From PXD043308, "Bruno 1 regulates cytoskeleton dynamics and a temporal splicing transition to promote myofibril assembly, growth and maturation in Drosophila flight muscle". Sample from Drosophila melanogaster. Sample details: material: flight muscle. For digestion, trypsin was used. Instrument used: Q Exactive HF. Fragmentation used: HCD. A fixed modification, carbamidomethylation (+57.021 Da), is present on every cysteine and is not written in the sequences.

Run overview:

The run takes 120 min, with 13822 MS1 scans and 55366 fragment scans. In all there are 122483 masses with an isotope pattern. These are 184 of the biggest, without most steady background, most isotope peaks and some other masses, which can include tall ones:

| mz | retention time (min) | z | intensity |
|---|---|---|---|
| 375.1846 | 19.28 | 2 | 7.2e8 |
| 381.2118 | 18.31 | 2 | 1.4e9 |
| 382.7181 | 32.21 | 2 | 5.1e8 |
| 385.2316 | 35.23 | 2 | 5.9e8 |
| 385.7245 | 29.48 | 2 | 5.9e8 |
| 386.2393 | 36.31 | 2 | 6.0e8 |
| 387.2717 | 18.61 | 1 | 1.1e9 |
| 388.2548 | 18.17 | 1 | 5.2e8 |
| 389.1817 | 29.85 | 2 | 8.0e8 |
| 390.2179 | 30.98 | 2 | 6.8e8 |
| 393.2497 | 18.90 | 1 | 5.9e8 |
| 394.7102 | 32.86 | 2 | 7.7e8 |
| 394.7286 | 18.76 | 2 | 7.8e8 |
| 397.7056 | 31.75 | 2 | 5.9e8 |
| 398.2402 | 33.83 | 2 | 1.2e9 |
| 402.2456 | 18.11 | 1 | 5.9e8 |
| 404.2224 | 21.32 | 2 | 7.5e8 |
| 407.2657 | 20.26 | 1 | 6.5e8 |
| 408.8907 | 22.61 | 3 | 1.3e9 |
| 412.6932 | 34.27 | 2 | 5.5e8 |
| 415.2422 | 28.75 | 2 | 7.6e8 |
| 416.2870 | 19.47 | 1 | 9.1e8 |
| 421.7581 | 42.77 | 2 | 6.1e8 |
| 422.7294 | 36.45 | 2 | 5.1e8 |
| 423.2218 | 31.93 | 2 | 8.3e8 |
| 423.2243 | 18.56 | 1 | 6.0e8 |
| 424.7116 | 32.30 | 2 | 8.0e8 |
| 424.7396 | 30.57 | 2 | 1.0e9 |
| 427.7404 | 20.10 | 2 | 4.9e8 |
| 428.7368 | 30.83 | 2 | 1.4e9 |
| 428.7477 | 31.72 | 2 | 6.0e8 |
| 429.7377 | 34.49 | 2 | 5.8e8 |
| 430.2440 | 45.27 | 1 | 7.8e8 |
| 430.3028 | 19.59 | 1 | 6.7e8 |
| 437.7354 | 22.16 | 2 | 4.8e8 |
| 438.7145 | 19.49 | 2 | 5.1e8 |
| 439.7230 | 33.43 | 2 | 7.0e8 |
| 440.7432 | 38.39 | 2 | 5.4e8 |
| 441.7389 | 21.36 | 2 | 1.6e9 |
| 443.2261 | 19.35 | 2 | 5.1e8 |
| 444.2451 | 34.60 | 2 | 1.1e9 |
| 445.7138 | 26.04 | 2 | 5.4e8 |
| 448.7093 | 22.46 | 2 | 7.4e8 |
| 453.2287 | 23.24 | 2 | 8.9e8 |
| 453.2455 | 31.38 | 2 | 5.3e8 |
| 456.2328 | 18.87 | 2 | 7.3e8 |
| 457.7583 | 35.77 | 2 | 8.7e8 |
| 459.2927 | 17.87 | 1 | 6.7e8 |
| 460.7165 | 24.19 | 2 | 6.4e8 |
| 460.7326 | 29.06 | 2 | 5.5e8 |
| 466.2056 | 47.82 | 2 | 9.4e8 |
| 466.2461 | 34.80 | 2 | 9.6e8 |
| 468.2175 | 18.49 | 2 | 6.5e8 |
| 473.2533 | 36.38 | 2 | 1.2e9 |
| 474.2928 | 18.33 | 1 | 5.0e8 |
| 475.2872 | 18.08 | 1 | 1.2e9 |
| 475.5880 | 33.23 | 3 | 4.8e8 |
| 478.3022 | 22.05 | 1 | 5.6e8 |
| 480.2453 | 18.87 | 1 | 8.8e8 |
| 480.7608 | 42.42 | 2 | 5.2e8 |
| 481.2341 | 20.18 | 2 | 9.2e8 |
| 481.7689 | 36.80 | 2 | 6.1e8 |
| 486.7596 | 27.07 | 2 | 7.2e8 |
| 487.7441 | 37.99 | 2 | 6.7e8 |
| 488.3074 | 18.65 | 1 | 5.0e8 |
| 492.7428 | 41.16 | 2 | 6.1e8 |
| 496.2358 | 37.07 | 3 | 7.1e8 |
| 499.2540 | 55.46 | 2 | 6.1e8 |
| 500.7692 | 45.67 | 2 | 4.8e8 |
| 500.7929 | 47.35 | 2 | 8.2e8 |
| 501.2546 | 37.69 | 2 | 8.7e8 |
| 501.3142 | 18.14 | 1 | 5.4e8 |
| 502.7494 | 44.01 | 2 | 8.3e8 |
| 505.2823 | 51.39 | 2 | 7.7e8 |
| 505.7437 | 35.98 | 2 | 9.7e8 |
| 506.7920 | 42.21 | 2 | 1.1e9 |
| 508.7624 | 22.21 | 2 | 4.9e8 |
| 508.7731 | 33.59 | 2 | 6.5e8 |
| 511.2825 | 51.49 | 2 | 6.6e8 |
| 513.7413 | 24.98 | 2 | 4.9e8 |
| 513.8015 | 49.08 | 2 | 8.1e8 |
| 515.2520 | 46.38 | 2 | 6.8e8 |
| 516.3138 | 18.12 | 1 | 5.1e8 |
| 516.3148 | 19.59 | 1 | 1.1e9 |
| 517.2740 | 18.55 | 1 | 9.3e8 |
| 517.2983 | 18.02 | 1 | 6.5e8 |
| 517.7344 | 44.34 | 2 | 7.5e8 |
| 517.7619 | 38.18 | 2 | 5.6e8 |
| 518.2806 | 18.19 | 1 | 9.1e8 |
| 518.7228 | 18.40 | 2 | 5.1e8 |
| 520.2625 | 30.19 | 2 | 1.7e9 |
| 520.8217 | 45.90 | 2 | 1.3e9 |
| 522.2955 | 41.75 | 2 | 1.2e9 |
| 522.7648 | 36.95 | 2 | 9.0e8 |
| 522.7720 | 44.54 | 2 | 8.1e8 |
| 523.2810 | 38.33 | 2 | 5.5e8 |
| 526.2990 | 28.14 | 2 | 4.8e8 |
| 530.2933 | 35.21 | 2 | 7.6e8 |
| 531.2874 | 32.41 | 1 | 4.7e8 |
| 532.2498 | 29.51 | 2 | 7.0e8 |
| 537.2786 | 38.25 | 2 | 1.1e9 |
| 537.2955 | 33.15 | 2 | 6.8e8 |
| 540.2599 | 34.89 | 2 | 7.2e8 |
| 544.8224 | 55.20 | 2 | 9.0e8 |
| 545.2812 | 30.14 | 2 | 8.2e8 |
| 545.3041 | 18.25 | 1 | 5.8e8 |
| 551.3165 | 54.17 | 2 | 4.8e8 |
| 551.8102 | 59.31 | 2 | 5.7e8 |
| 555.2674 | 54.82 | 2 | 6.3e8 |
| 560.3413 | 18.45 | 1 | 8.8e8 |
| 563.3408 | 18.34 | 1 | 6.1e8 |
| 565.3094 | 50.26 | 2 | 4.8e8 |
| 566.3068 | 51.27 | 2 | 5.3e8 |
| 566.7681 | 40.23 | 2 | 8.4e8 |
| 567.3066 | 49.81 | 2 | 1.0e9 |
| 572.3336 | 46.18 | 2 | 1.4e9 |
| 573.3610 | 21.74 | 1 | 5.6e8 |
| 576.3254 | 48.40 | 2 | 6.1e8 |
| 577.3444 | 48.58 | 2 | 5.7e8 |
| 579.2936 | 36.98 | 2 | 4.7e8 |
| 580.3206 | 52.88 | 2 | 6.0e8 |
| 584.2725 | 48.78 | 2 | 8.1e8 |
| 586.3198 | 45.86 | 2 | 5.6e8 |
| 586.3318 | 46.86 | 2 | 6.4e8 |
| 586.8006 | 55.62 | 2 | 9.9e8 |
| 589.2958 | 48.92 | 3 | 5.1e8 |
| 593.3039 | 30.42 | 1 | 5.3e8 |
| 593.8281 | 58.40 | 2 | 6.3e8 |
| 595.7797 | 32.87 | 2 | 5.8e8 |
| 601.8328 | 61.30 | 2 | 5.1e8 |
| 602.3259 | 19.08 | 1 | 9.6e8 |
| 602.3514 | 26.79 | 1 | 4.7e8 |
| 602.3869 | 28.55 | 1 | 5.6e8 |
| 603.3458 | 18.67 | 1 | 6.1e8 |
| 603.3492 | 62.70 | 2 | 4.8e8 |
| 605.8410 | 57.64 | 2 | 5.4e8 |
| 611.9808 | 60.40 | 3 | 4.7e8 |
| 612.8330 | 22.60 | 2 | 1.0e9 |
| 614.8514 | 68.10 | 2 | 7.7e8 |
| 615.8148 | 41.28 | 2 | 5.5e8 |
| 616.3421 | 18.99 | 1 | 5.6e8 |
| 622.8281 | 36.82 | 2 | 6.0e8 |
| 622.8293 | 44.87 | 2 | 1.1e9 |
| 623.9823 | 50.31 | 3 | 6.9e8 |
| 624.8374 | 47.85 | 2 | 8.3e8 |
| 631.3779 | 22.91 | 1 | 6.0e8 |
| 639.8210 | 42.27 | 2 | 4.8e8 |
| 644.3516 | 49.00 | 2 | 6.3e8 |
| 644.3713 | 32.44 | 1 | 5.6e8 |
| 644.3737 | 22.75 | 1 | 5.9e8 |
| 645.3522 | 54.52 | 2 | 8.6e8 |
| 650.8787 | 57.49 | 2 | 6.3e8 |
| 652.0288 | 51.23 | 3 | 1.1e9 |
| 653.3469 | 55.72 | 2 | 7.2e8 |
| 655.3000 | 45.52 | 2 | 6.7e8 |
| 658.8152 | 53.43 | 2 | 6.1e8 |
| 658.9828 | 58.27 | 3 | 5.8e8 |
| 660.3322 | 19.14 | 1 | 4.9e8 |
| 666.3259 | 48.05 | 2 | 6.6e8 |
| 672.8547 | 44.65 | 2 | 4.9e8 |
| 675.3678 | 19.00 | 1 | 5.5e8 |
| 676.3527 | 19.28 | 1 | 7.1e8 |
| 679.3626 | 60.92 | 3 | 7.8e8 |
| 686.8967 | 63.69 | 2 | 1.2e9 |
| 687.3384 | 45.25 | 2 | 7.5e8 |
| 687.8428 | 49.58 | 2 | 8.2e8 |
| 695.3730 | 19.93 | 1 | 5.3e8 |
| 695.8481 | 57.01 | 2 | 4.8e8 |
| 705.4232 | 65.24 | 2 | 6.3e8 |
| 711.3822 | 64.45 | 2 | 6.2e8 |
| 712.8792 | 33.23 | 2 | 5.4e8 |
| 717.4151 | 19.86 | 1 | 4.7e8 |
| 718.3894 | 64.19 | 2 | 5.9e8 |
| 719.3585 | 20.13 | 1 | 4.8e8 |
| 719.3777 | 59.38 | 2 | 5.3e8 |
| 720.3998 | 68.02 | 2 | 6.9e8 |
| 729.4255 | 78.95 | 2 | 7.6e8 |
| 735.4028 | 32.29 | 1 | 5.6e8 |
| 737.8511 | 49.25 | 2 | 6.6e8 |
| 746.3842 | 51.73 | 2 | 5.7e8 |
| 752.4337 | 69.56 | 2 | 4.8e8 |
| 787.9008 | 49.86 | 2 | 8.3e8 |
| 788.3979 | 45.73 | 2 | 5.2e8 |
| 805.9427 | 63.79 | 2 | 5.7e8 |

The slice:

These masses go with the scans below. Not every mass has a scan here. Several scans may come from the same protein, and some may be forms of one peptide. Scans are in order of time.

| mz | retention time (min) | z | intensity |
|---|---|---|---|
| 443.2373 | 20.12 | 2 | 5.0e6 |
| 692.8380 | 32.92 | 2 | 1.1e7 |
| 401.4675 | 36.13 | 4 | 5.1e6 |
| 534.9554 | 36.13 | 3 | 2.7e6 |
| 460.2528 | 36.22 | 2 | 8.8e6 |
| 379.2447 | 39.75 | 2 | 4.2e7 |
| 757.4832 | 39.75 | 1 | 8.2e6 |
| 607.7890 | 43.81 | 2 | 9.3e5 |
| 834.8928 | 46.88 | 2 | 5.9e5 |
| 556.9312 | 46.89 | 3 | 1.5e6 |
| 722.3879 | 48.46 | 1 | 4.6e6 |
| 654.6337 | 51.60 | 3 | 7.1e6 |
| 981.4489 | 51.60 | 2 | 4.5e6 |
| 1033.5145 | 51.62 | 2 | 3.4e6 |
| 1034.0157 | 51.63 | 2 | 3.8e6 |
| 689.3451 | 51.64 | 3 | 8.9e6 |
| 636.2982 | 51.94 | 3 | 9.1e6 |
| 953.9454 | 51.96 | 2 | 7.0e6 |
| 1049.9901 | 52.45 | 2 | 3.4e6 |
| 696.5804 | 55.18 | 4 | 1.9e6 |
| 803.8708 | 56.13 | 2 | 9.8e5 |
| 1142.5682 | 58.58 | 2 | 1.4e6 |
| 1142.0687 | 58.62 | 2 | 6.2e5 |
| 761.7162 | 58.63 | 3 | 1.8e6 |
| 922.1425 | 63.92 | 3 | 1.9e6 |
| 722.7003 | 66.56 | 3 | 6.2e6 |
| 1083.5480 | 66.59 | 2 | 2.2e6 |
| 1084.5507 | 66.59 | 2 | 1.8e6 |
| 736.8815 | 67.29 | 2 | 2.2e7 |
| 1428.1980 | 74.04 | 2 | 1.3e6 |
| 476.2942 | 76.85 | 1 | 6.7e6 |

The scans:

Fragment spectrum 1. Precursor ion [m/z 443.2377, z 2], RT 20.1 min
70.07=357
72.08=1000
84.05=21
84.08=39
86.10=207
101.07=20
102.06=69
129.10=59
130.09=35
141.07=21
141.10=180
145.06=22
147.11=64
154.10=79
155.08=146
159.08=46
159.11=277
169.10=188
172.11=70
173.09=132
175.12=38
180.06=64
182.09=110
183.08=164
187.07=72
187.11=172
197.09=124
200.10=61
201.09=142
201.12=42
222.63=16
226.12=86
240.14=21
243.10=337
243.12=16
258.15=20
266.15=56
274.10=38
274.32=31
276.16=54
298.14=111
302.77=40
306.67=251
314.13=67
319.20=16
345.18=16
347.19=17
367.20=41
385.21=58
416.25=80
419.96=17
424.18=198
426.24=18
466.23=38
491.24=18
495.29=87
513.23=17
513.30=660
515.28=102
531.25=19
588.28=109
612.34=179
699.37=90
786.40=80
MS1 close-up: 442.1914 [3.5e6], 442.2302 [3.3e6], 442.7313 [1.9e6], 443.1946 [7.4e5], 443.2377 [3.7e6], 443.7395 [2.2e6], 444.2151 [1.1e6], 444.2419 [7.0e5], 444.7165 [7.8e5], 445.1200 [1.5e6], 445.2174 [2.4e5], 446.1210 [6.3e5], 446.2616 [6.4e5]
Proposed peptide: VSGEPPATK (very high, 99%)
From: Bent, isoform I (bt, L0MN91)
Identified fragments:
- y(1), 147.11
- y(3), 319.20
- y(4), 416.25
- y(5), 513.30
- y(7), 699.37
- y(8), 786.40
- b(2), 187.11
- y(1)-H2O, 129.10
- y(1)-NH3, 130.09
- y(5)-H2O, 495.29
- b(2)-H2O, 169.10
- b(3)-H2O, 226.12
- a(2), 159.11
- internal SG, 145.06
- internal AT-H2O, 155.08
- internal GE-CO, 159.08
- internal AT, 173.09
- internal GE, 187.07
- internal PPA, 266.15
- internal SGE, 274.10
- internal PPAT, 367.20
- imm P, 70.07
- imm V, 72.08
- imm E-H2O, 84.05
- imm K-NH3, 84.08
- imm E, 102.06

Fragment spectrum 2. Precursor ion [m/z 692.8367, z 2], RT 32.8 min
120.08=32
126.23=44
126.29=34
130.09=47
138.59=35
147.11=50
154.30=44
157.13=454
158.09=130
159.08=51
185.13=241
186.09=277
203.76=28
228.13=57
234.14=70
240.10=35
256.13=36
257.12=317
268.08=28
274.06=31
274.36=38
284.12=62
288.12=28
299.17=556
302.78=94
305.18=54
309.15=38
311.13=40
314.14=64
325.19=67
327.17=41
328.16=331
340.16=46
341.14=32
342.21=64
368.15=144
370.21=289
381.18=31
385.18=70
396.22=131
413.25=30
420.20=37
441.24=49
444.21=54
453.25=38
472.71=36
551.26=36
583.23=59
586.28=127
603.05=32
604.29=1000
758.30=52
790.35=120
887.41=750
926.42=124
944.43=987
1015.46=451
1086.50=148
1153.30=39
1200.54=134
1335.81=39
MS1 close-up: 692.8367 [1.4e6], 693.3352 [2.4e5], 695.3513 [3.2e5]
Proposed peptide: AINAAGPGEPSDASK (very high, 99%)
From: Bent, isoform I (bt, L0MN91)
Identified fragments:
- y(1), 147.11
- y(2), 234.14
- y(3), 305.18
- y(4), 420.20
- y(6), 604.29
- y(8), 790.35
- y(9), 887.41
- y(9)²⁺, 444.21
- y(10), 944.43
- y(11), 1015.46
- y(12), 1086.50
- y(13), 1200.54
- b(2), 185.13
- b(3), 299.17
- b(4), 370.21
- b(5), 441.24
- y(1)-NH3, 130.09
- y(6)-H2O, 586.28
- y(10)-H2O, 926.42
- a(2), 157.13
- a(4), 342.21
- a(5), 413.25
- internal NA-CO, 158.09
- internal AS, 159.08
- internal NA, 186.09
- internal IN, 228.13
- internal NAA, 257.12
- internal PGE, 284.12
- internal NAAG, 314.14
- internal GPGE, 341.14
- internal PGEPSD, 583.23

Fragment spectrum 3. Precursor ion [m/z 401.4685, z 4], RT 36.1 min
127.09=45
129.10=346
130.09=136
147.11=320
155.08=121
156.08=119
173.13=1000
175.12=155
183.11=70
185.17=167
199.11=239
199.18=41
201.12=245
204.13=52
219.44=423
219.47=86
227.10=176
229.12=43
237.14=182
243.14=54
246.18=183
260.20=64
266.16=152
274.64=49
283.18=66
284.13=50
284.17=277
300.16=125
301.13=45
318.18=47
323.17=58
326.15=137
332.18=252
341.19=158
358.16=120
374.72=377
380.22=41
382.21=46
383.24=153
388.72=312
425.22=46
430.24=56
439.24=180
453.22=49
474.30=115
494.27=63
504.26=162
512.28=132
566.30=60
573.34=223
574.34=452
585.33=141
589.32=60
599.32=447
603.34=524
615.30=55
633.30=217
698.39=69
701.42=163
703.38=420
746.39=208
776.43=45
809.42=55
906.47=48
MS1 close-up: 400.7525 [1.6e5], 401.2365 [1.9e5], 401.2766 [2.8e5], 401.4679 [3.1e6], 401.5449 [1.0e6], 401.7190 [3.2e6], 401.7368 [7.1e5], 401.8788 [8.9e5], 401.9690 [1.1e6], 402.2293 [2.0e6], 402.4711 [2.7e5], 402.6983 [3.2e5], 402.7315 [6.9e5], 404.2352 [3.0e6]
Proposed peptide: PGKPEGPLEVSEVHK (very high, 99%)
From: Bent, isoform I (bt, L0MN91)
Identified fragments:
- y(1), 147.11
- y(2), 284.17
- y(3), 383.24
- y(4), 512.28
- y(5), 599.32
- y(5)²⁺, 300.16
- y(6), 698.39
- b(2), 155.08
- b(3), 283.18
- b(6), 566.30
- b(7)²⁺, 332.18
- b(8), 776.43
- b(8)²⁺, 388.72
- y(1)-H2O, 129.10
- y(1)-NH3, 130.09
- y(2)-H2O, 266.16
- y(4)-H2O, 494.27
- y(7)-H2O, 809.42
- b(6)-H2O²⁺, 274.64
- b(7)-H2O²⁺, 323.17
- a(2), 127.09
- internal PEG, 284.13

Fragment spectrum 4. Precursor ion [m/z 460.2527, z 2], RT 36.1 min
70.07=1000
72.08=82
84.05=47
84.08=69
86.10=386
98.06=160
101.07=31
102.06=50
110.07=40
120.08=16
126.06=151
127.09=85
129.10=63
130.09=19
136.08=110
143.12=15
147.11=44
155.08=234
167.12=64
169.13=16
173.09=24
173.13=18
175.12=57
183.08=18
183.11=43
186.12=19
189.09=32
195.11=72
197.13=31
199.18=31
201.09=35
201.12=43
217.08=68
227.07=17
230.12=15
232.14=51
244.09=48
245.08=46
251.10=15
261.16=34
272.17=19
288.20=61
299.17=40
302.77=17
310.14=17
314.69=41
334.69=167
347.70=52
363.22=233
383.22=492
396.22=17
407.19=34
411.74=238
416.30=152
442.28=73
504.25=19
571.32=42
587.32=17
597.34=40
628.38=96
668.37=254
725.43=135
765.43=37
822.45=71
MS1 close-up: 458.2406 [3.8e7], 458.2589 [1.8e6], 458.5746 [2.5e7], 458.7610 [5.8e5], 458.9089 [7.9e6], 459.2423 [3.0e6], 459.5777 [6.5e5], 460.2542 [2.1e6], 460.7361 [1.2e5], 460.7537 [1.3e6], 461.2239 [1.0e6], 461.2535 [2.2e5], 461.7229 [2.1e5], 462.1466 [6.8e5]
Proposed peptide: PGPPEGPLR (very high, 99%)
From: Bent, isoform I (bt, L0MN91)
Identified fragments:
- y(1), 175.12
- y(2), 288.20
- y(4), 442.28
- y(5), 571.32
- y(6), 668.37
- y(6)²⁺, 334.69
- y(7), 765.43
- y(7)²⁺, 383.22
- y(8), 822.45
- b(2), 155.08
- a(2), 127.09
- internal PP-CO, 167.12
- internal PP, 195.11
- imm P, 70.07
- imm E-H2O, 84.05
- imm L/I, 86.10
- imm E, 102.06

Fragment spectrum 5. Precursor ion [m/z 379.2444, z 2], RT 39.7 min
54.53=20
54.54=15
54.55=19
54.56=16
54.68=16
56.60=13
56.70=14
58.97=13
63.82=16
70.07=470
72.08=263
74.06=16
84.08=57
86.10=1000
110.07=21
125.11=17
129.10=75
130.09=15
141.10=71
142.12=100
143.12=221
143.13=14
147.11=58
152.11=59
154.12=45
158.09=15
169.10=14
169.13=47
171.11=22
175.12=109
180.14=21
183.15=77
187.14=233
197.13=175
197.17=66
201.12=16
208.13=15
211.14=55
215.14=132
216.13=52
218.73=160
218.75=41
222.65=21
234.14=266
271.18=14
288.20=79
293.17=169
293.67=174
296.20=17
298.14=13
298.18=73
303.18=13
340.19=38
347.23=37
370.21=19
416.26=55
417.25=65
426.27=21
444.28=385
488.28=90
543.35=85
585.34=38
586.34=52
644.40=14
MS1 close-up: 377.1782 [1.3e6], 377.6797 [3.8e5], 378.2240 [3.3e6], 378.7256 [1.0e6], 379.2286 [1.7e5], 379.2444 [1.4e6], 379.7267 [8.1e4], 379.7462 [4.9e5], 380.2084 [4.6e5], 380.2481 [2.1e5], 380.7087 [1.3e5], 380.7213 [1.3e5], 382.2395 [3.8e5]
Proposed peptide: LTVPISK (very high, 99%)
From: Bent, isoform I (bt, L0MN91)
Identified fragments:
- y(1), 147.11
- y(2), 234.14
- y(3), 347.23
- y(4), 444.28
- y(4)²⁺, 222.65
- y(5), 543.35
- y(6), 644.40
- b(2), 215.14
- y(1)-H2O, 129.10
- y(1)-NH3, 130.09
- y(2)-H2O, 216.13
- y(4)-H2O, 426.27
- b(2)-H2O, 197.13
- b(3)-H2O, 296.20
- a(2), 187.14
- internal PI-CO, 183.15
- internal TV, 201.12
- internal PI, 211.14
- internal TVP, 298.18
- imm P, 70.07
- imm V, 72.08
- imm T, 74.06
- imm K-NH3, 84.08
- imm L/I, 86.10

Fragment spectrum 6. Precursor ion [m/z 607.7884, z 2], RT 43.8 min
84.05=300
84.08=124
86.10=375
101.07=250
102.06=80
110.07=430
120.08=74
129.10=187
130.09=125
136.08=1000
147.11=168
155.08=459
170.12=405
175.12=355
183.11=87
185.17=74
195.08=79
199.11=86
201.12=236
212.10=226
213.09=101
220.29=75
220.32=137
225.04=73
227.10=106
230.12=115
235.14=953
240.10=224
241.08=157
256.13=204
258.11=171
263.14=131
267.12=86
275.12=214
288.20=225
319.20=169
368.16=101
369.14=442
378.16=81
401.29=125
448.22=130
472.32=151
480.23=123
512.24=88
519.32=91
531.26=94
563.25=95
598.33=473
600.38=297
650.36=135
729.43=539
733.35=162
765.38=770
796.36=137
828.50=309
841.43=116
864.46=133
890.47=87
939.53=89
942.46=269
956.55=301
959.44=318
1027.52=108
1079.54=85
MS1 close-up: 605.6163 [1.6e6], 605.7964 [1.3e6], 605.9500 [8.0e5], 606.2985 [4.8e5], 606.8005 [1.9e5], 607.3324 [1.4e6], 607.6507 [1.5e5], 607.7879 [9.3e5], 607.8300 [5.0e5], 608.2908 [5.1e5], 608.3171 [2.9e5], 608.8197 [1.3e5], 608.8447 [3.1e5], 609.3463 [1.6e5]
Proposed peptide: PGTPEAVDWDK (high, 85%)
From: Bent, isoform I (bt, L0MN91)
Identified fragments:
- y(1), 147.11
- y(3), 448.22
- y(4), 563.25
- y(6), 733.35
- y(8), 959.44
- y(8)²⁺, 480.23
- b(2), 155.08
- b(3), 256.13
- y(1)-H2O, 129.10
- y(1)-NH3, 130.09
- imm E-H2O, 84.05
- imm K-NH3, 84.08
- imm E, 102.06

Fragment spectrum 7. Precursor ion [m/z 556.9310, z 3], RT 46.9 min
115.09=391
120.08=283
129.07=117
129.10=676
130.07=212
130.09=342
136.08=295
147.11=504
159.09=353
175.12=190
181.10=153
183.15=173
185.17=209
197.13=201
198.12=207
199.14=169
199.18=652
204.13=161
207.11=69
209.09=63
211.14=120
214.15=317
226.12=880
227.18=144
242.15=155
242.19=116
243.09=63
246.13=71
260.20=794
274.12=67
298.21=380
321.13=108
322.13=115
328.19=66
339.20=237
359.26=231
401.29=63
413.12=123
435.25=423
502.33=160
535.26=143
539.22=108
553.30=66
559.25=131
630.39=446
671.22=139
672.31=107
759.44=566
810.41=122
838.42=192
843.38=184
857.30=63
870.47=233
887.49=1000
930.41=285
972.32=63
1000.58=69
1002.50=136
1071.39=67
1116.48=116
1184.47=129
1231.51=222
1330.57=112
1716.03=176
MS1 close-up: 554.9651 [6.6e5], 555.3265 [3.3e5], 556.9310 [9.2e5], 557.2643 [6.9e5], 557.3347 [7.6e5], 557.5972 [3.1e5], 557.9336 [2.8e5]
Proposed peptide: PQIVDWSGNHCDLK (very high, 99%)
From: Bent, isoform I (bt, L0MN91)
Identified fragments:
- y(1), 147.11
- y(2), 260.20
- y(4), 535.26
- y(5), 672.31
- y(7), 843.38
- y(8), 930.41
- y(9), 1116.48
- y(10), 1231.51
- y(11), 1330.57
- b(2), 226.12
- b(3), 339.20
- b(5), 553.30
- y(1)-H2O, 129.10
- y(1)-NH3, 130.09
- y(2)-H2O, 242.19
- b(2)-NH3, 209.09
- b(10)-NH3²⁺, 559.25
- a(2), 198.12
- internal IVD, 328.19
- internal HCD, 413.12
- imm W, 159.09

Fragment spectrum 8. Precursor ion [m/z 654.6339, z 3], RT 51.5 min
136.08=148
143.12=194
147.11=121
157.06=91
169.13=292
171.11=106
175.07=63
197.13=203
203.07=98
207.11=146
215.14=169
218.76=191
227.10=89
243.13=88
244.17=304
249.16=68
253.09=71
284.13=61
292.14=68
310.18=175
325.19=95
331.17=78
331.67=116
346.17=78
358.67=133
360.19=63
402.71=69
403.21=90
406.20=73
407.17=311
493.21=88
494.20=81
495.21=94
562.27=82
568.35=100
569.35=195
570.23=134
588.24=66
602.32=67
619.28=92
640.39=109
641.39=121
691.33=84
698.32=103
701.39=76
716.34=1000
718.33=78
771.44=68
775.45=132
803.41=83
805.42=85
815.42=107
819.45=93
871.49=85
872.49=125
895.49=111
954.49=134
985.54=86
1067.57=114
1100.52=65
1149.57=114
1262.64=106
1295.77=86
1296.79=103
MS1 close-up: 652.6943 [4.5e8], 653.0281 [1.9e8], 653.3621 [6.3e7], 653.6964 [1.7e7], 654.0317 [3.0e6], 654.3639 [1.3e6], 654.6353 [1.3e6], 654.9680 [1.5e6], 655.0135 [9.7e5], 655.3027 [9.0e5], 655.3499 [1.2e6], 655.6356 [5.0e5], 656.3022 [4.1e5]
Proposed peptide: SDGPEYNVDGLVPGHDYK (high, 90%)
From: Bent, isoform I (bt, L0MN91)
Identified fragments:
- y(1), 147.11
- y(2), 310.18
- y(4), 562.27
- y(5), 619.28
- y(6), 716.34
- y(6)²⁺, 358.67
- y(7), 815.42
- b(2), 203.07
- y(6)-H2O, 698.32
- a(2), 175.07
- internal GPE, 284.13
- internal PGHD, 407.17
- internal PGHDY, 570.23
- imm Y, 136.08

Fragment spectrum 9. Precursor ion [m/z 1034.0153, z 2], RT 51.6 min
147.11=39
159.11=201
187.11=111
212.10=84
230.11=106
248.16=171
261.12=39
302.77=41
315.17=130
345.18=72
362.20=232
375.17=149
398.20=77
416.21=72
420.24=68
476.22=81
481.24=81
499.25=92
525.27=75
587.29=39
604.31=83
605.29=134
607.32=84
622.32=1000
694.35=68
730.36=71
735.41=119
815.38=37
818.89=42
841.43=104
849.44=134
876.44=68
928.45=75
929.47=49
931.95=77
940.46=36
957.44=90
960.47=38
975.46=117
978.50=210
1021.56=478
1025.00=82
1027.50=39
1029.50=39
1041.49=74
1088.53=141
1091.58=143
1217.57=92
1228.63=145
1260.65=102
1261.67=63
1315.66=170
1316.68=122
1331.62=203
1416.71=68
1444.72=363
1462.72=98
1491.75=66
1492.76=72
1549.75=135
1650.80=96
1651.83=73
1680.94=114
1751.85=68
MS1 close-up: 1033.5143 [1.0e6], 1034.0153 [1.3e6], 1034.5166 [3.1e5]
Proposed peptide: SVQTTSFSHIENLPYNTK via the M+1 peak (very high, 99%)
From: Bent, isoform I (bt, L0MN91)
Identified fragments:
- y(1), 147.11
- y(2), 248.16
- y(3), 362.20
- y(4), 525.27
- y(5), 622.32
- y(6), 735.41
- y(7), 849.44
- y(8), 978.50
- y(9), 1091.58
- y(10), 1228.63
- y(11), 1315.66
- y(12), 1462.72
- y(13), 1549.75
- y(14), 1650.80
- y(15), 1751.85
- y(15)²⁺, 876.44
- y(16)²⁺, 940.46
- b(2), 187.11
- b(3), 315.17
- b(4), 416.21
- b(9), 975.46
- b(10), 1088.53
- b(11), 1217.57
- b(12), 1331.62
- b(13), 1444.72
- b(17)²⁺, 960.47
- y(3)-NH3, 345.18
- y(5)-H2O, 604.31
- y(5)-NH3, 605.29
- y(16)-NH3²⁺, 931.95
- b(4)-H2O, 398.20
- b(5)-H2O, 499.25
- b(9)-H2O, 957.44
- a(2), 159.11
- a(13), 1416.71
- prec-NH3²⁺, 1025.00
- internal QT-H2O, 212.10
- internal QT, 230.11
- internal PY, 261.12
- internal PYN, 375.17
- internal PYNT, 476.22

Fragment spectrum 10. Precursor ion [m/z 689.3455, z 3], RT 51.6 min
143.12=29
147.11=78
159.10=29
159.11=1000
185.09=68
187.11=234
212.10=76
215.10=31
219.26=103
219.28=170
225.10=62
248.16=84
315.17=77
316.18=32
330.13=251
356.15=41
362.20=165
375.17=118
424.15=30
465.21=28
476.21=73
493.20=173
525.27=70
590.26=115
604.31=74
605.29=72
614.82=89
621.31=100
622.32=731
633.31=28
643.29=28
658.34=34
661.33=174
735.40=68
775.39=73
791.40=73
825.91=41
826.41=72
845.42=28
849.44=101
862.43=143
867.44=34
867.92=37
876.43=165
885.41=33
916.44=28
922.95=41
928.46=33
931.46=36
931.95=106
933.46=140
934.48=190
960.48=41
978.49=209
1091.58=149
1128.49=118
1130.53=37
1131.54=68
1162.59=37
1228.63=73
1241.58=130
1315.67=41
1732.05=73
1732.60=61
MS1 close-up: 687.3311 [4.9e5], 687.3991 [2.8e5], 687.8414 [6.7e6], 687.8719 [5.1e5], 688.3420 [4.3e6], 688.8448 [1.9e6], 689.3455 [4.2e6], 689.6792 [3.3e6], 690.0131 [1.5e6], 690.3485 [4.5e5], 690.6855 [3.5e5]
Proposed peptide: SVQTTSFSHIENLPYNTK (very high, 99%)
From: Bent, isoform I (bt, L0MN91)
Identified fragments:
- y(1), 147.11
- y(2), 248.16
- y(3), 362.20
- y(4), 525.27
- y(5), 622.32
- y(6), 735.40
- y(7), 849.44
- y(8), 978.49
- y(9), 1091.58
- y(10), 1228.63
- y(10)²⁺, 614.82
- y(11), 1315.67
- y(11)²⁺, 658.34
- y(13)²⁺, 775.39
- y(14)²⁺, 825.91
- y(15)²⁺, 876.43
- b(2), 187.11
- b(3), 315.17
- y(5)-H2O, 604.31
- y(5)-NH3, 605.29
- y(8)-H2O, 960.48
- y(15)-H2O²⁺, 867.44
- y(15)-NH3²⁺, 867.92
- y(16)-H2O²⁺, 931.46
- y(16)-NH3²⁺, 931.95
- a(2), 159.11
- internal SH, 225.10
- internal PYN, 375.17
- internal PYNT, 476.21
- y(14)²⁺ 13C, 826.41

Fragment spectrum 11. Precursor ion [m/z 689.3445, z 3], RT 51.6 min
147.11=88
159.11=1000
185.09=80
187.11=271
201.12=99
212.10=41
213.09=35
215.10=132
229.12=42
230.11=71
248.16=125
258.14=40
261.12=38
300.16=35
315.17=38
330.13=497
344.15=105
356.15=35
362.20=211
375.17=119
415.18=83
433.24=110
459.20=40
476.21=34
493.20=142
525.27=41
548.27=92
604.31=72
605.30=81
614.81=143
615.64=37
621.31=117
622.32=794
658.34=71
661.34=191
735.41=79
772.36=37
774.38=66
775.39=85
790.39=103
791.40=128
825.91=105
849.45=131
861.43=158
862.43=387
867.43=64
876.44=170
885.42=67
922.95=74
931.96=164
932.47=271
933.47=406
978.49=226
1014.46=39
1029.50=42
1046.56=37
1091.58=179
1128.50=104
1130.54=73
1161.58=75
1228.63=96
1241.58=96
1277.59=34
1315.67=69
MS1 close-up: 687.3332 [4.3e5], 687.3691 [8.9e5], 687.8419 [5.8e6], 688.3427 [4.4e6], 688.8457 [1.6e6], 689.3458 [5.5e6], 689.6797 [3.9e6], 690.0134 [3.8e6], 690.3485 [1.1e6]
The same precursor as scan 10 and at about the same time. Recurring here: that scan's y(9), y(10), y(10)²⁺, y(11), y(11)²⁺, y(13)²⁺, y(14)²⁺ and y(15)²⁺.
Proposed peptide: SVQTTSFSHIENLPYNTK (very high, 99%)
From: Bent, isoform I (bt, L0MN91)
Identified fragments:
- y(1), 147.11
- y(2), 248.16
- y(3), 362.20
- y(4), 525.27
- y(5), 622.32
- y(6), 735.41
- y(7), 849.45
- y(8), 978.49
- y(9), 1091.58
- y(10), 1228.63
- y(10)²⁺, 614.81
- y(11), 1315.67
- y(11)²⁺, 658.34
- y(13)²⁺, 775.39
- y(14)²⁺, 825.91
- y(15)²⁺, 876.44
- b(2), 187.11
- b(3), 315.17
- y(5)-H2O, 604.31
- y(5)-NH3, 605.30
- y(15)-H2O²⁺, 867.43
- y(16)-NH3²⁺, 931.96
- a(2), 159.11
- internal QT-H2O, 212.10
- internal QT, 230.11
- internal PY, 261.12
- internal PYN, 375.17
- internal SFSH, 459.20
- internal PYNT, 476.21
Probably co-isolated: VDDLAAELDASQK/2 at m/z 687.84, with b(2) 215.10, b(3) 330.13, y(4) 433.24, y(5) 548.27, y(7) 790.39, y(9) 932.47

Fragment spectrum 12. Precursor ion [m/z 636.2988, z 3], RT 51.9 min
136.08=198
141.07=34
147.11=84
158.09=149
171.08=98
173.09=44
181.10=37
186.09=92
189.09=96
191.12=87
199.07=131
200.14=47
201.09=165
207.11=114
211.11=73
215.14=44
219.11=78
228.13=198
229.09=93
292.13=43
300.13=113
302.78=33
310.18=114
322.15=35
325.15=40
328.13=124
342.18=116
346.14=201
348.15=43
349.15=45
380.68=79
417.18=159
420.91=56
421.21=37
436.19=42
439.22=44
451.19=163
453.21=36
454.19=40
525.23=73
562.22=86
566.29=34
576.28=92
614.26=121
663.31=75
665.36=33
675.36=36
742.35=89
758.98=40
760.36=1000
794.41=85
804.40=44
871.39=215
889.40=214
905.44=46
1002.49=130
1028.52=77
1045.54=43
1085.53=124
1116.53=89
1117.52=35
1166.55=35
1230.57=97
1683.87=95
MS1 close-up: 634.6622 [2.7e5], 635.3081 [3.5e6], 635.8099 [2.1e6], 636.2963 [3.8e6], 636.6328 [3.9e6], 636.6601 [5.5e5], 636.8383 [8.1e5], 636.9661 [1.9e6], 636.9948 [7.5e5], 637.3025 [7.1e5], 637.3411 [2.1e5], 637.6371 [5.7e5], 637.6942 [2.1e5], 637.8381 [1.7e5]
Proposed peptide: ESFAELNNLEPSHEYK (very high, 99%)
From: Bent, isoform I (bt, L0MN91)
Identified fragments:
- y(1), 147.11
- y(2), 310.18
- y(3), 439.22
- y(4), 576.28
- y(5), 663.31
- y(6), 760.36
- y(6)²⁺, 380.68
- y(7), 889.40
- y(8), 1002.49
- y(9), 1116.53
- y(10), 1230.57
- y(3)-H2O, 421.21
- y(3)-H2O²⁺, 211.11
- y(6)-H2O, 742.35
- y(7)-H2O, 871.39
- b(2)-H2O, 199.07
- b(3)-H2O, 346.14
- b(4)-H2O, 417.18
- a(2), 189.09
- internal AE-CO, 173.09
- internal FA-CO, 191.12
- internal LN-CO, 200.14
- internal AE, 201.09
- internal FA, 219.11
- internal LN, 228.13
- internal NN, 229.09
- internal PSH, 322.15
- internal LNN, 342.18
- internal FAE, 348.15
- internal EPSH, 451.19
- internal PSHEY, 614.26
- imm Y, 136.08

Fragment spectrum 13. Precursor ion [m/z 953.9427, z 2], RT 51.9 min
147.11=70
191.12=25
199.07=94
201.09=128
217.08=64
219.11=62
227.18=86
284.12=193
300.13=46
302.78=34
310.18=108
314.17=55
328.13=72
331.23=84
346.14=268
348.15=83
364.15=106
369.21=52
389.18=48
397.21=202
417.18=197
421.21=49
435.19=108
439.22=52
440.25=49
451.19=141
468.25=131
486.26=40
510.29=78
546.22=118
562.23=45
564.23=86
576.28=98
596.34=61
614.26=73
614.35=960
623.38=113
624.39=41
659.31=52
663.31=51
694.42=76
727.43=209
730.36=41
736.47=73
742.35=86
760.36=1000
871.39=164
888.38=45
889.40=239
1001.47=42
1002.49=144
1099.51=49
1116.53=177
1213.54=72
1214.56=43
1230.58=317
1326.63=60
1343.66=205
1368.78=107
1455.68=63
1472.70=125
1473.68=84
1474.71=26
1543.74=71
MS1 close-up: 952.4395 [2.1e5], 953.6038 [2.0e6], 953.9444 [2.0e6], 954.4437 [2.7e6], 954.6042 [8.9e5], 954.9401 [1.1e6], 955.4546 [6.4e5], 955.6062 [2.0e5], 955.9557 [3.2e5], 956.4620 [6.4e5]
The same neutral mass as scan 12, in a different charge state and at about the same time. The peaks in common include scan 12's y(3), y(4), y(5), y(6), y(7), y(8), y(9) and y(10).
Proposed peptide: ESFAELNNLEPSHEYK (very high, 99%)
From: Bent, isoform I (bt, L0MN91)
Identified fragments:
- y(1), 147.11
- y(2), 310.18
- y(3), 439.22
- y(4), 576.28
- y(5), 663.31
- y(6), 760.36
- y(7), 889.40
- y(8), 1002.49
- y(9), 1116.53
- y(10), 1230.58
- y(11), 1343.66
- y(12), 1472.70
- y(13), 1543.74
- b(2), 217.08
- b(3), 364.15
- b(4), 435.19
- b(5), 564.23
- y(3)-H2O, 421.21
- y(6)-H2O, 742.35
- y(7)-H2O, 871.39
- y(9)-NH3, 1099.51
- y(10)-NH3, 1213.54
- y(11)-NH3, 1326.63
- y(12)-NH3, 1455.68
- b(2)-H2O, 199.07
- b(3)-H2O, 346.14
- b(4)-H2O, 417.18
- b(5)-H2O, 546.22
- b(6)-H2O, 659.31
- b(9)-NH3, 1001.47
- internal FA-CO, 191.12
- internal AE, 201.09
- internal FA, 219.11
- internal AEL, 314.17
- internal FAE, 348.15
- internal EPSH, 451.19
- internal PSHEY, 614.26

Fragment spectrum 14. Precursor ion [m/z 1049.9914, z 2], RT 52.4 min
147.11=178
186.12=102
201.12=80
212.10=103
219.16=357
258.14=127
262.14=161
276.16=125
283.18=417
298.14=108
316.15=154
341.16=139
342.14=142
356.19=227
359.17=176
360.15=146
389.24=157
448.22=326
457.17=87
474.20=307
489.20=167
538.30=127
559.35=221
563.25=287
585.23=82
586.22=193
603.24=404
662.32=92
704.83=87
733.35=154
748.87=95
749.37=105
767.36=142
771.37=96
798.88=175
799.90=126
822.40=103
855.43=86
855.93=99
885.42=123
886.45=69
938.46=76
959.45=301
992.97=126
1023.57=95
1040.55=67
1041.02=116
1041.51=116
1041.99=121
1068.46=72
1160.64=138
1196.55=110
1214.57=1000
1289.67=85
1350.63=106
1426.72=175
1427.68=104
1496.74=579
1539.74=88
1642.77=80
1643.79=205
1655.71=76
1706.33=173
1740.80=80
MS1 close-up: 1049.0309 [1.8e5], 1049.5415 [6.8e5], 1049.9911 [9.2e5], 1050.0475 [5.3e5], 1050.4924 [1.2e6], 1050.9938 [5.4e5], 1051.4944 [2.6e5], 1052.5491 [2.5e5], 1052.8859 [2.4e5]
Relative to scan 6, this peptide measures about 884.41 Da heavier. The peaks in common include scan 6's y(1), y(3), y(4), y(6) and y(8).
Proposed peptide: NPFDEPGKPGTPEAVDWDK (very high, 99%)
From: Bent, isoform I (bt, L0MN91)
Identified fragments:
- y(1), 147.11
- y(2), 262.14
- y(3), 448.22
- y(4), 563.25
- y(5), 662.32
- y(6), 733.35
- y(8), 959.45
- y(11), 1214.57
- y(14), 1496.74
- y(14)²⁺, 748.87
- y(16), 1740.80
- y(18)²⁺, 992.97
- b(2), 212.10
- b(3), 359.17
- b(4), 474.20
- b(5), 603.24
- b(8), 885.42
- y(11)-H2O, 1196.55
- b(3)-H2O, 341.16
- b(3)-NH3, 342.14
- b(4)-NH3, 457.17
- b(5)-H2O, 585.23
- b(5)-NH3, 586.22
- internal GK, 186.12
- internal PGK, 283.18
- internal PEA, 298.14
- internal PFD, 360.15
- internal PFDE, 489.20
- internal PGKPGT, 538.30
- y(14)²⁺ 13C, 749.37
Probably co-isolated: LSDLATAHEHTSYIGLLEK/2 at m/z 1049.55, with b(2) 201.12, y(2) 276.16, b(3) 316.15, y(3) 389.24, y(5) 559.35, b(9) 938.46, y(9) 1023.57, y(10) 1160.64, y(11) 1289.67, b(14) 1539.74

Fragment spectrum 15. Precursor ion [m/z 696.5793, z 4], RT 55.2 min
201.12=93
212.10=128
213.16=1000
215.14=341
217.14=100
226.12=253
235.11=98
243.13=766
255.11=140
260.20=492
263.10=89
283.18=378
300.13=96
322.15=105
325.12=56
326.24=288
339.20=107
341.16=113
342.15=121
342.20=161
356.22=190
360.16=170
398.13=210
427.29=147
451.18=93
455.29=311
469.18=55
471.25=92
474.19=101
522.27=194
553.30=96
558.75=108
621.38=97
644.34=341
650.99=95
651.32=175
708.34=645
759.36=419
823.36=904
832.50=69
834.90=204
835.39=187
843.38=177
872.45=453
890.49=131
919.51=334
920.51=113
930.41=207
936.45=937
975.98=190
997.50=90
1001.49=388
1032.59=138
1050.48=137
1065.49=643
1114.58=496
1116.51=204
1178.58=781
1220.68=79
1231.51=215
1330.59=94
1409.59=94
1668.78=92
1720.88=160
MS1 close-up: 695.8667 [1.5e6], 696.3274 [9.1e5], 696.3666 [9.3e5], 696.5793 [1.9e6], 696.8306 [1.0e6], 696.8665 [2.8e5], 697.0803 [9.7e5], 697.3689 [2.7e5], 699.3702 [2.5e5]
Proposed peptide: NPFDAADTPGKPQIVDWSGNHCDLK via the M+1 peak (high, 90%)
From: Bent, isoform I (bt, L0MN91)
Identified fragments:
- y(2), 260.20
- y(7), 843.38
- y(8), 930.41
- y(9), 1116.51
- y(9)²⁺, 558.75
- y(10), 1231.51
- y(11), 1330.59
- y(14), 1668.78
- y(14)²⁺, 834.90
- y(17)²⁺, 975.98
- y(17)³⁺, 650.99
- b(2), 212.10
- b(3)-H2O, 341.16
- b(3)-NH3, 342.15
- y(17)³⁺ 13C, 651.32

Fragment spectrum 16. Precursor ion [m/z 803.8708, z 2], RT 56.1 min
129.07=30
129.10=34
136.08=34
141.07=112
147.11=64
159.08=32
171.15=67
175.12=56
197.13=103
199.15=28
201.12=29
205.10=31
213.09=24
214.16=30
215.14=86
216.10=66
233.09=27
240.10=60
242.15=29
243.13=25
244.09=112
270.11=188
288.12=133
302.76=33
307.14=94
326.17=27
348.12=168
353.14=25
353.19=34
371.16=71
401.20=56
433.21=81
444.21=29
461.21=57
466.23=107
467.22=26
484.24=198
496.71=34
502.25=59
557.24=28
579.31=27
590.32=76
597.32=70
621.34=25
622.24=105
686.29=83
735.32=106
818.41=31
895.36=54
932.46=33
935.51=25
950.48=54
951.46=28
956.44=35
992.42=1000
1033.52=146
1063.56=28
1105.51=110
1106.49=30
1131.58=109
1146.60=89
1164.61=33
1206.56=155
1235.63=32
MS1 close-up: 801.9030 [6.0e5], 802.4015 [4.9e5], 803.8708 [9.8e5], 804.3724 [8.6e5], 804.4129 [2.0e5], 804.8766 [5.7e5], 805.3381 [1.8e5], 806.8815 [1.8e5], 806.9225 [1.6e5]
Proposed peptide: GTEITIPCLGEECK (high, 90%)
From: Bent, isoform I (bt, L0MN91)
Identified fragments:
- y(1), 147.11
- y(2), 307.14
- y(5), 622.24
- y(7), 895.36
- y(8), 992.42
- y(8)²⁺, 496.71
- y(9), 1105.51
- y(10), 1206.56
- b(2), 159.08
- b(3), 288.12
- b(4), 401.20
- b(5), 502.25
- y(1)-H2O, 129.10
- b(2)-H2O, 141.07
- b(3)-H2O, 270.11
- b(5)-H2O, 484.24
- b(6)-H2O, 597.32
- internal IT-H2O, 197.13
- internal IT, 215.14
- internal EI, 243.13
- internal PCLGE, 557.24
- internal PCLGEE, 686.29
Probably co-isolated: MTDIITNEVSGADLK/2 at m/z 803.90, with b(2) 233.09, b(3) 348.12, b(4) 461.21, y(6) 590.32, y(9) 932.46, y(10) 1033.52, y(11) 1146.60

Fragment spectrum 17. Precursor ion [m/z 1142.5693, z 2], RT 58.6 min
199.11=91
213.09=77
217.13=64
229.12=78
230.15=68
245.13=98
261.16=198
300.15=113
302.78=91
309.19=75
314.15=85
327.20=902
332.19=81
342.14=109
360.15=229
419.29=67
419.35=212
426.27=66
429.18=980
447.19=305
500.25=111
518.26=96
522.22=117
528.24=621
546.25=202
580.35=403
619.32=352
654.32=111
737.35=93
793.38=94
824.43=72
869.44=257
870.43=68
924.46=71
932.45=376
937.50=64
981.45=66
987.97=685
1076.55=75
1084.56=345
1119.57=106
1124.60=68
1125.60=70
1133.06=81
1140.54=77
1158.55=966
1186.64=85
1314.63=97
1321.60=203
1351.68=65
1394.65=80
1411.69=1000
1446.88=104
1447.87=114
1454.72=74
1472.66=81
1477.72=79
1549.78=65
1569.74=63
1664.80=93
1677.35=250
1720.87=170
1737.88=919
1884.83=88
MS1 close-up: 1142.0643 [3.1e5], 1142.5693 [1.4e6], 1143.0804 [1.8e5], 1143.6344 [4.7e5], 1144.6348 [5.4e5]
Proposed peptide: DPFSVPTKPGVPEPTDWTANK via the M+1 peak (very high, 99%)
From: Bent, isoform I (bt, L0MN91)
Identified fragments:
- y(2), 261.16
- y(3), 332.19
- y(5), 619.32
- y(8), 932.45
- y(10), 1158.55
- y(12), 1314.63
- y(13), 1411.69
- y(16), 1737.88
- y(16)²⁺, 869.44
- y(20)²⁺, 1084.56
- b(2), 213.09
- b(3), 360.15
- b(4), 447.19
- b(5), 546.25
- b(11), 1125.60
- b(13), 1351.68
- b(15), 1549.78
- b(16), 1664.80
- y(10)-H2O, 1140.54
- y(13)-NH3, 1394.65
- y(16)-NH3, 1720.87
- b(3)-H2O, 342.14
- b(4)-H2O, 429.18
- b(5)-H2O, 528.24
- prec-H2O²⁺, 1133.06
- internal PT, 199.11
- internal PF-CO, 217.13
- internal TK, 230.15
- internal PF, 245.13
- internal PTK-H2O, 309.19
- internal PTK, 327.20
- internal VPTK, 426.27
- internal PTKPGV, 580.35

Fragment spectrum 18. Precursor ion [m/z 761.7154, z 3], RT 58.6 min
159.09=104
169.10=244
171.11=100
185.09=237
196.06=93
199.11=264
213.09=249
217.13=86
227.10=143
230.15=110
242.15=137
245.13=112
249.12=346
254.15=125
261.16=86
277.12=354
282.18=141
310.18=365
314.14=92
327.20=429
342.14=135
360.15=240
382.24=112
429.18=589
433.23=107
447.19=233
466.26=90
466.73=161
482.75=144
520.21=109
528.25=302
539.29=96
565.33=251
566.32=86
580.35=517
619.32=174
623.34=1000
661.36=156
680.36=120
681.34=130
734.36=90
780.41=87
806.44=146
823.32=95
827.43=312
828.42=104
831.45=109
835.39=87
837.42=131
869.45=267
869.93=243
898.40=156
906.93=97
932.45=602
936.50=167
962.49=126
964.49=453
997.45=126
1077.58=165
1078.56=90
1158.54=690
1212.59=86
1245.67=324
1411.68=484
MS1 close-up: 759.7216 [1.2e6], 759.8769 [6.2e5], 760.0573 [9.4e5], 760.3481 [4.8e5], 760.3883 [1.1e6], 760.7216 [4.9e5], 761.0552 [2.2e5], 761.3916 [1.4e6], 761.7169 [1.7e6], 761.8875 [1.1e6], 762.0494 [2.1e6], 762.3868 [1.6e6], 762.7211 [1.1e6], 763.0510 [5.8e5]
Proposed peptide: DPFSVPTKPGVPEPTDWTANK (very high, 99%)
From: Bent, isoform I (bt, L0MN91)
Identified fragments:
- y(2), 261.16
- y(4), 433.23
- y(5), 619.32
- y(6), 734.36
- y(7), 835.39
- y(8), 932.45
- y(8)²⁺, 466.73
- y(10), 1158.54
- y(13), 1411.68
- y(16)²⁺, 869.45
- y(18)²⁺, 962.49
- b(2), 213.09
- b(3), 360.15
- b(4), 447.19
- b(3)-H2O, 342.14
- b(4)-H2O, 429.18
- b(5)-H2O, 528.25
- a(2), 185.09
- internal PGV, 254.15
- internal PTK, 327.20
- internal KPGV, 382.24
- internal PTKPGV, 580.35
- imm W, 159.09
Probably co-isolated: FEPALHFDVGVYK/2 at m/z 761.39, with b(2) 277.12, y(2) 310.18, y(4) 466.26, y(5) 565.33, y(6) 680.36, y(7) 827.43, y(8) 964.49, y(11) 1245.67

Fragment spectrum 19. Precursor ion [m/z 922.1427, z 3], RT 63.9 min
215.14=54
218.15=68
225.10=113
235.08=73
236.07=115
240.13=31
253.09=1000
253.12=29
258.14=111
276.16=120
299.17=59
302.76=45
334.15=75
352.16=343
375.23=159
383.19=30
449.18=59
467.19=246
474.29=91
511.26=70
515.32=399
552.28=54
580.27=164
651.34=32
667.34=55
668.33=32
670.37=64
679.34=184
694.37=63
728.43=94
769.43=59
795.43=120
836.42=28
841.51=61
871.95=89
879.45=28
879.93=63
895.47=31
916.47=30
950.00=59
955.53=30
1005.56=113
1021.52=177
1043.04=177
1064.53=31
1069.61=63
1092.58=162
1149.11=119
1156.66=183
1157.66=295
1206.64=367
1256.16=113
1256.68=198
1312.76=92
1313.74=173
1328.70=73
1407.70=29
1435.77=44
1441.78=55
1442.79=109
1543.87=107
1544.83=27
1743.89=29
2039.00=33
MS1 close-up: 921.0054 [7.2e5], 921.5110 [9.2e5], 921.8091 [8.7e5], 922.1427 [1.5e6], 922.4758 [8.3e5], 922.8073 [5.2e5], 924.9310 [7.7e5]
Proposed peptide: DHVDLVWRPPINDGGSPITGYVVEK via the M+1 peak (very high, 99%)
From: Bent, isoform I (bt, L0MN91)
Identified fragments:
- y(2), 276.16
- y(3), 375.23
- y(4), 474.29
- y(6), 694.37
- y(7), 795.43
- y(9), 1005.56
- y(10), 1092.58
- y(12), 1206.64
- y(17)²⁺, 871.95
- y(18)²⁺, 950.00
- y(19)²⁺, 1043.04
- y(21)²⁺, 1149.11
- y(23)²⁺, 1256.16
- b(2), 253.09
- b(3), 352.16
- b(4), 467.19
- b(5), 580.27
- b(6), 679.34
- b(8), 1021.52
- b(8)²⁺, 511.26
- b(11), 1328.70
- b(15)²⁺, 836.42
- b(16)²⁺, 879.93
- y(2)-H2O, 258.14
- b(2)-H2O, 235.08
- b(3)-H2O, 334.15
- b(4)-H2O, 449.18
- a(2), 225.10
- a(5), 552.28
- internal IT, 215.14

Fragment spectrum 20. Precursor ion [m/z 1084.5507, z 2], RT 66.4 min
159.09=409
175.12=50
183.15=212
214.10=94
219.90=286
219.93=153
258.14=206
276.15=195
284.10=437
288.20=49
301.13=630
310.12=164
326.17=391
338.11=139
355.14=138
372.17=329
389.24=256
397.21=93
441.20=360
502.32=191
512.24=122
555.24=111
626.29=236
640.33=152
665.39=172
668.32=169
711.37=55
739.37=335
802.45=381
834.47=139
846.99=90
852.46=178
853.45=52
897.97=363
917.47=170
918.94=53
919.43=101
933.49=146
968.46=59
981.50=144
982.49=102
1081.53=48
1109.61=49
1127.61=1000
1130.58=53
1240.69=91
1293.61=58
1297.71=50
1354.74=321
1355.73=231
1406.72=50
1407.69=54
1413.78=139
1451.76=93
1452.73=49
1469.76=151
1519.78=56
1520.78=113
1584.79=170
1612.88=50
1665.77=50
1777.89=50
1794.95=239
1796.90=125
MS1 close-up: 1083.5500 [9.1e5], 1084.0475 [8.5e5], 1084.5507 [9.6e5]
Proposed peptide: WNAPLDDGGLPIDHYIIEK via the M+2 peak (very high, 99%)
From: Bent, isoform I (bt, L0MN91)
Identified fragments:
- y(2), 276.15
- y(3), 389.24
- y(4), 502.32
- y(5), 665.39
- y(6), 802.45
- y(7), 917.47
- y(9), 1127.61
- y(10), 1240.69
- y(11), 1297.71
- y(12), 1354.74
- y(13), 1469.76
- y(14), 1584.79
- y(16), 1794.95
- y(16)²⁺, 897.97
- y(17)²⁺, 933.49
- b(2), 301.13
- b(3), 372.17
- y(2)-H2O, 258.14
- y(9)-H2O, 1109.61
- y(13)-H2O, 1451.76
- y(13)-NH3, 1452.73
- y(18)-H2O²⁺, 981.50
- b(2)-NH3, 284.10
- b(3)-NH3, 355.14
- internal PLD, 326.17
- internal APLD, 397.21
- internal PLDD, 441.20
- internal PLDDGG, 555.24
- internal PIDHY, 626.29
- internal PIDHYI, 739.37
- imm W, 159.09

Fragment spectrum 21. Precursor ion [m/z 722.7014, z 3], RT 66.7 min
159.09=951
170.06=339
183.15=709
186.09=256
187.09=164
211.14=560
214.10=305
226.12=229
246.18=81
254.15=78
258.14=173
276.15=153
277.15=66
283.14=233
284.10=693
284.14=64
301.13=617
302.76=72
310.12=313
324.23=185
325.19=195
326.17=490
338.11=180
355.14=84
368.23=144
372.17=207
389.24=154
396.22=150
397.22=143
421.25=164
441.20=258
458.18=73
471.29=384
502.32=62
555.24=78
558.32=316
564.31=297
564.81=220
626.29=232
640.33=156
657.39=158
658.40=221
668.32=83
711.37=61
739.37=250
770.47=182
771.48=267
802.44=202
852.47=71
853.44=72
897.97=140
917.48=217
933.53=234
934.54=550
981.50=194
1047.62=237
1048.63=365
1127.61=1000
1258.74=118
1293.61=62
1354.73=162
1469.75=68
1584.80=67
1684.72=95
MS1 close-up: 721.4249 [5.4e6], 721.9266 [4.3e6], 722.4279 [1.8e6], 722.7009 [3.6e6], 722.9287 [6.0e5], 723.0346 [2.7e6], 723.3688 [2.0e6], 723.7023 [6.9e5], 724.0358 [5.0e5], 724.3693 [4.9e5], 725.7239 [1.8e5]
Proposed peptide: WNAPLDDGGLPIDHYIIEK (very high, 99%)
From: Bent, isoform I (bt, L0MN91)
Identified fragments:
- y(2), 276.15
- y(3), 389.24
- y(4), 502.32
- y(6), 802.44
- y(7), 917.48
- y(9), 1127.61
- y(9)²⁺, 564.31
- y(12), 1354.73
- y(13), 1469.75
- y(14), 1584.80
- y(16)²⁺, 897.97
- b(2), 301.13
- b(3), 372.17
- y(2)-H2O, 258.14
- y(18)-H2O²⁺, 981.50
- b(2)-NH3, 284.10
- b(3)-NH3, 355.14
- internal LPI, 324.23
- internal GGLP, 325.19
- internal PLD, 326.17
- internal PLDD, 441.20
- internal PLDDGG, 555.24
- internal PIDHY, 626.29
- internal PIDHYI, 739.37
- imm W, 159.09
Probably co-isolated: ANPLLYLVSPQVK/2 at m/z 721.42, with b(2) 186.09, y(2) 246.18, b(3) 283.14, b(4) 396.22, y(4) 471.29, y(5) 558.32, y(6) 657.39, y(7) 770.47, y(8) 933.53

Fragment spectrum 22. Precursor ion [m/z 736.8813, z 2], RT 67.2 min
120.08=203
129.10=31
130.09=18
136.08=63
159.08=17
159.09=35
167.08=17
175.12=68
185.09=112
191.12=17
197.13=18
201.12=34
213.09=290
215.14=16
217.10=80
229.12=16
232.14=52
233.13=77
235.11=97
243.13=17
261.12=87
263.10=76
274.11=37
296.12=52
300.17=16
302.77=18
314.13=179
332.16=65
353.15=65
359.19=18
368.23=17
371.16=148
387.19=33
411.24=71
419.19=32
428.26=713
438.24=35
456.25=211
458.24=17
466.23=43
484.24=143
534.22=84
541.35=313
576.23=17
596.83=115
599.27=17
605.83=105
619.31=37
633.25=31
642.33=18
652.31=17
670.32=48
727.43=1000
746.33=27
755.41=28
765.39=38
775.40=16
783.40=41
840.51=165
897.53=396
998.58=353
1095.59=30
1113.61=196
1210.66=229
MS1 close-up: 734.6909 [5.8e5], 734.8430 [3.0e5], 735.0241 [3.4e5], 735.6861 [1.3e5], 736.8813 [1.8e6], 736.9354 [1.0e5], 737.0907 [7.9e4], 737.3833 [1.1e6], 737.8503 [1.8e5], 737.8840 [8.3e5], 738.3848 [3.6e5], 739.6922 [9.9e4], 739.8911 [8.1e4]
Proposed peptide: FDPDTGIWLPVGR (very high, 99%)
From: Bent, isoform I (bt, L0MN91)
Identified fragments:
- y(1), 175.12
- y(2), 232.14
- y(4), 428.26
- y(5), 541.35
- y(6), 727.43
- y(7), 840.51
- y(8), 897.53
- y(9), 998.58
- y(10), 1113.61
- y(11), 1210.66
- y(11)²⁺, 605.83
- b(2), 263.10
- b(5), 576.23
- b(6), 633.25
- b(7), 746.33
- y(4)-NH3, 411.24
- y(10)-H2O, 1095.59
- y(11)-H2O²⁺, 596.83
- a(2), 235.11
- a(3), 332.16
- internal TG, 159.08
- internal DP-CO, 185.09
- internal PV, 197.13
- internal DP, 213.09
- internal DTG, 274.11
- internal PDT-H2O, 296.12
- internal PDT, 314.13
- internal PDTG, 371.16
- internal DTGI, 387.19
- internal TGIW, 458.24
- internal PDTGI, 484.24
- internal PDTGIW, 670.32
- imm F, 120.08
- imm W, 159.09

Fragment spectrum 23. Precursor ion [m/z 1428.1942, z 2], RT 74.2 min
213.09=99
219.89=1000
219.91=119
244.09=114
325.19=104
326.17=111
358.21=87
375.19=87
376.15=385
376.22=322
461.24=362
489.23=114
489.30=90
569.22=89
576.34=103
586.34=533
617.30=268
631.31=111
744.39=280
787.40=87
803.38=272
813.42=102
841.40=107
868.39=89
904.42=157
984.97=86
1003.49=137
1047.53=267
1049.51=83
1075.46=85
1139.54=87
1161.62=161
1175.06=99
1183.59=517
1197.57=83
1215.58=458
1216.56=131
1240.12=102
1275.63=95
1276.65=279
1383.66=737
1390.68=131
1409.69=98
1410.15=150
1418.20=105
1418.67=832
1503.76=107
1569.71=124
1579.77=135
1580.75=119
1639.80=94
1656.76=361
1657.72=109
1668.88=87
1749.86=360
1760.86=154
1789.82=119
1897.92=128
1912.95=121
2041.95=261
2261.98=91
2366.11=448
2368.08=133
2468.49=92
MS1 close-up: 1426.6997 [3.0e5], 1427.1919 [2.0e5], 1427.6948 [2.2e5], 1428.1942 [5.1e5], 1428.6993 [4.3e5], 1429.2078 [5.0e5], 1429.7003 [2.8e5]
Proposed peptide: SGEPIFLDINISGEPAPDVTWNQNNK (high, 90%)
From: Bent, isoform I (bt, L0MN91)
Identified fragments:
- y(3), 375.19
- y(5), 617.30
- y(6), 803.38
- y(7), 904.42
- y(8), 1003.49
- y(10), 1215.58
- y(12), 1383.66
- y(14), 1569.71
- y(15), 1656.76
- b(6), 631.31
- b(7), 744.39
- y(10)-H2O, 1197.57
- b(8)-H2O, 841.40
- internal PIF, 358.21

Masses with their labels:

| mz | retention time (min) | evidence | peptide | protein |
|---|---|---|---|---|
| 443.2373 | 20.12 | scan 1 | VSGEPPATK | Bent, isoform I (L0MN91) |
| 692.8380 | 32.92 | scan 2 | AINAAGPGEPSDASK | Bent, isoform I (L0MN91) |
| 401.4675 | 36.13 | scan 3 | PGKPEGPLEVSEVHK | Bent, isoform I (L0MN91) |
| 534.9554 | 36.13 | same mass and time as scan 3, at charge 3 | PGKPEGPLEVSEVHK | Bent, isoform I (L0MN91) |
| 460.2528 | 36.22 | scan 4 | PGPPEGPLR | Bent, isoform I (L0MN91) |
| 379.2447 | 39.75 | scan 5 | LTVPISK | Bent, isoform I (L0MN91) |
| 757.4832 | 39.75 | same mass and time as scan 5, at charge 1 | LTVPISK | Bent, isoform I (L0MN91) |
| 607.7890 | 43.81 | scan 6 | PGTPEAVDWDK | Bent, isoform I (L0MN91) |
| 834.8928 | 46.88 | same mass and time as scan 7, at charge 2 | PQIVDWSGNHCDLK | Bent, isoform I (L0MN91) |
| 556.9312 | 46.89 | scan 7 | PQIVDWSGNHCDLK | Bent, isoform I (L0MN91) |
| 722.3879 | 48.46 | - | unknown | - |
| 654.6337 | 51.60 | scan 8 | SDGPEYNVDGLVPGHDYK | Bent, isoform I (L0MN91) |
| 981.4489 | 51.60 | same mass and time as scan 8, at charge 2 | SDGPEYNVDGLVPGHDYK | Bent, isoform I (L0MN91) |
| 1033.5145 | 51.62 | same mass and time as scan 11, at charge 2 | SVQTTSFSHIENLPYNTK | Bent, isoform I (L0MN91) |
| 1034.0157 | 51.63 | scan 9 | SVQTTSFSHIENLPYNTK via the M+1 peak | Bent, isoform I (L0MN91) |
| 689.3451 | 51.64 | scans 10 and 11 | SVQTTSFSHIENLPYNTK | Bent, isoform I (L0MN91) |
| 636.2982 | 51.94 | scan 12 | ESFAELNNLEPSHEYK | Bent, isoform I (L0MN91) |
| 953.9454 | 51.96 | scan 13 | ESFAELNNLEPSHEYK | Bent, isoform I (L0MN91) |
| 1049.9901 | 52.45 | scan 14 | NPFDEPGKPGTPEAVDWDK | Bent, isoform I (L0MN91) |
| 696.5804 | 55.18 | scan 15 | NPFDAADTPGKPQIVDWSGNHCDLK via the M+1 peak | Bent, isoform I (L0MN91) |
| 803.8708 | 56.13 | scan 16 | GTEITIPCLGEECK | Bent, isoform I (L0MN91) |
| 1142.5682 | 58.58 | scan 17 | DPFSVPTKPGVPEPTDWTANK via the M+1 peak | Bent, isoform I (L0MN91) |
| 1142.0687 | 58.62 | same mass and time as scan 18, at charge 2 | DPFSVPTKPGVPEPTDWTANK | Bent, isoform I (L0MN91) |
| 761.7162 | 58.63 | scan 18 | DPFSVPTKPGVPEPTDWTANK | Bent, isoform I (L0MN91) |
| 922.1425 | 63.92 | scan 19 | DHVDLVWRPPINDGGSPITGYVVEK via the M+1 peak | Bent, isoform I (L0MN91) |
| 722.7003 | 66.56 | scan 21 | WNAPLDDGGLPIDHYIIEK | Bent, isoform I (L0MN91) |
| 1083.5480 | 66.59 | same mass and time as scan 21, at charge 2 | WNAPLDDGGLPIDHYIIEK | Bent, isoform I (L0MN91) |
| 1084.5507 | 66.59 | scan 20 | WNAPLDDGGLPIDHYIIEK via the M+2 peak | Bent, isoform I (L0MN91) |
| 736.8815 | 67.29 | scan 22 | FDPDTGIWLPVGR | Bent, isoform I (L0MN91) |
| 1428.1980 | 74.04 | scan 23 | SGEPIFLDINISGEPAPDVTWNQNNK | Bent, isoform I (L0MN91) |
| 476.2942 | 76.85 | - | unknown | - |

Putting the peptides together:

- Scans 1, 2, 3, 4, 5, 6, 7, 8, 9, 10, 11, 12, 13, 14, 15, 16, 17, 18, 19, 20, 21, 22 and 23: 18 peptides of Bent, isoform I (bt, L0MN91). These scans cover residues 3917-3941, 4047-4055, 4082-4088, 4118-4126, 4139-4157, 4173-4188, 4213-4256, 4267-4280, 4298-4312, 4337-4380, 4417-4431, 4457-4487 and 4512-4532 of its 8866 residues.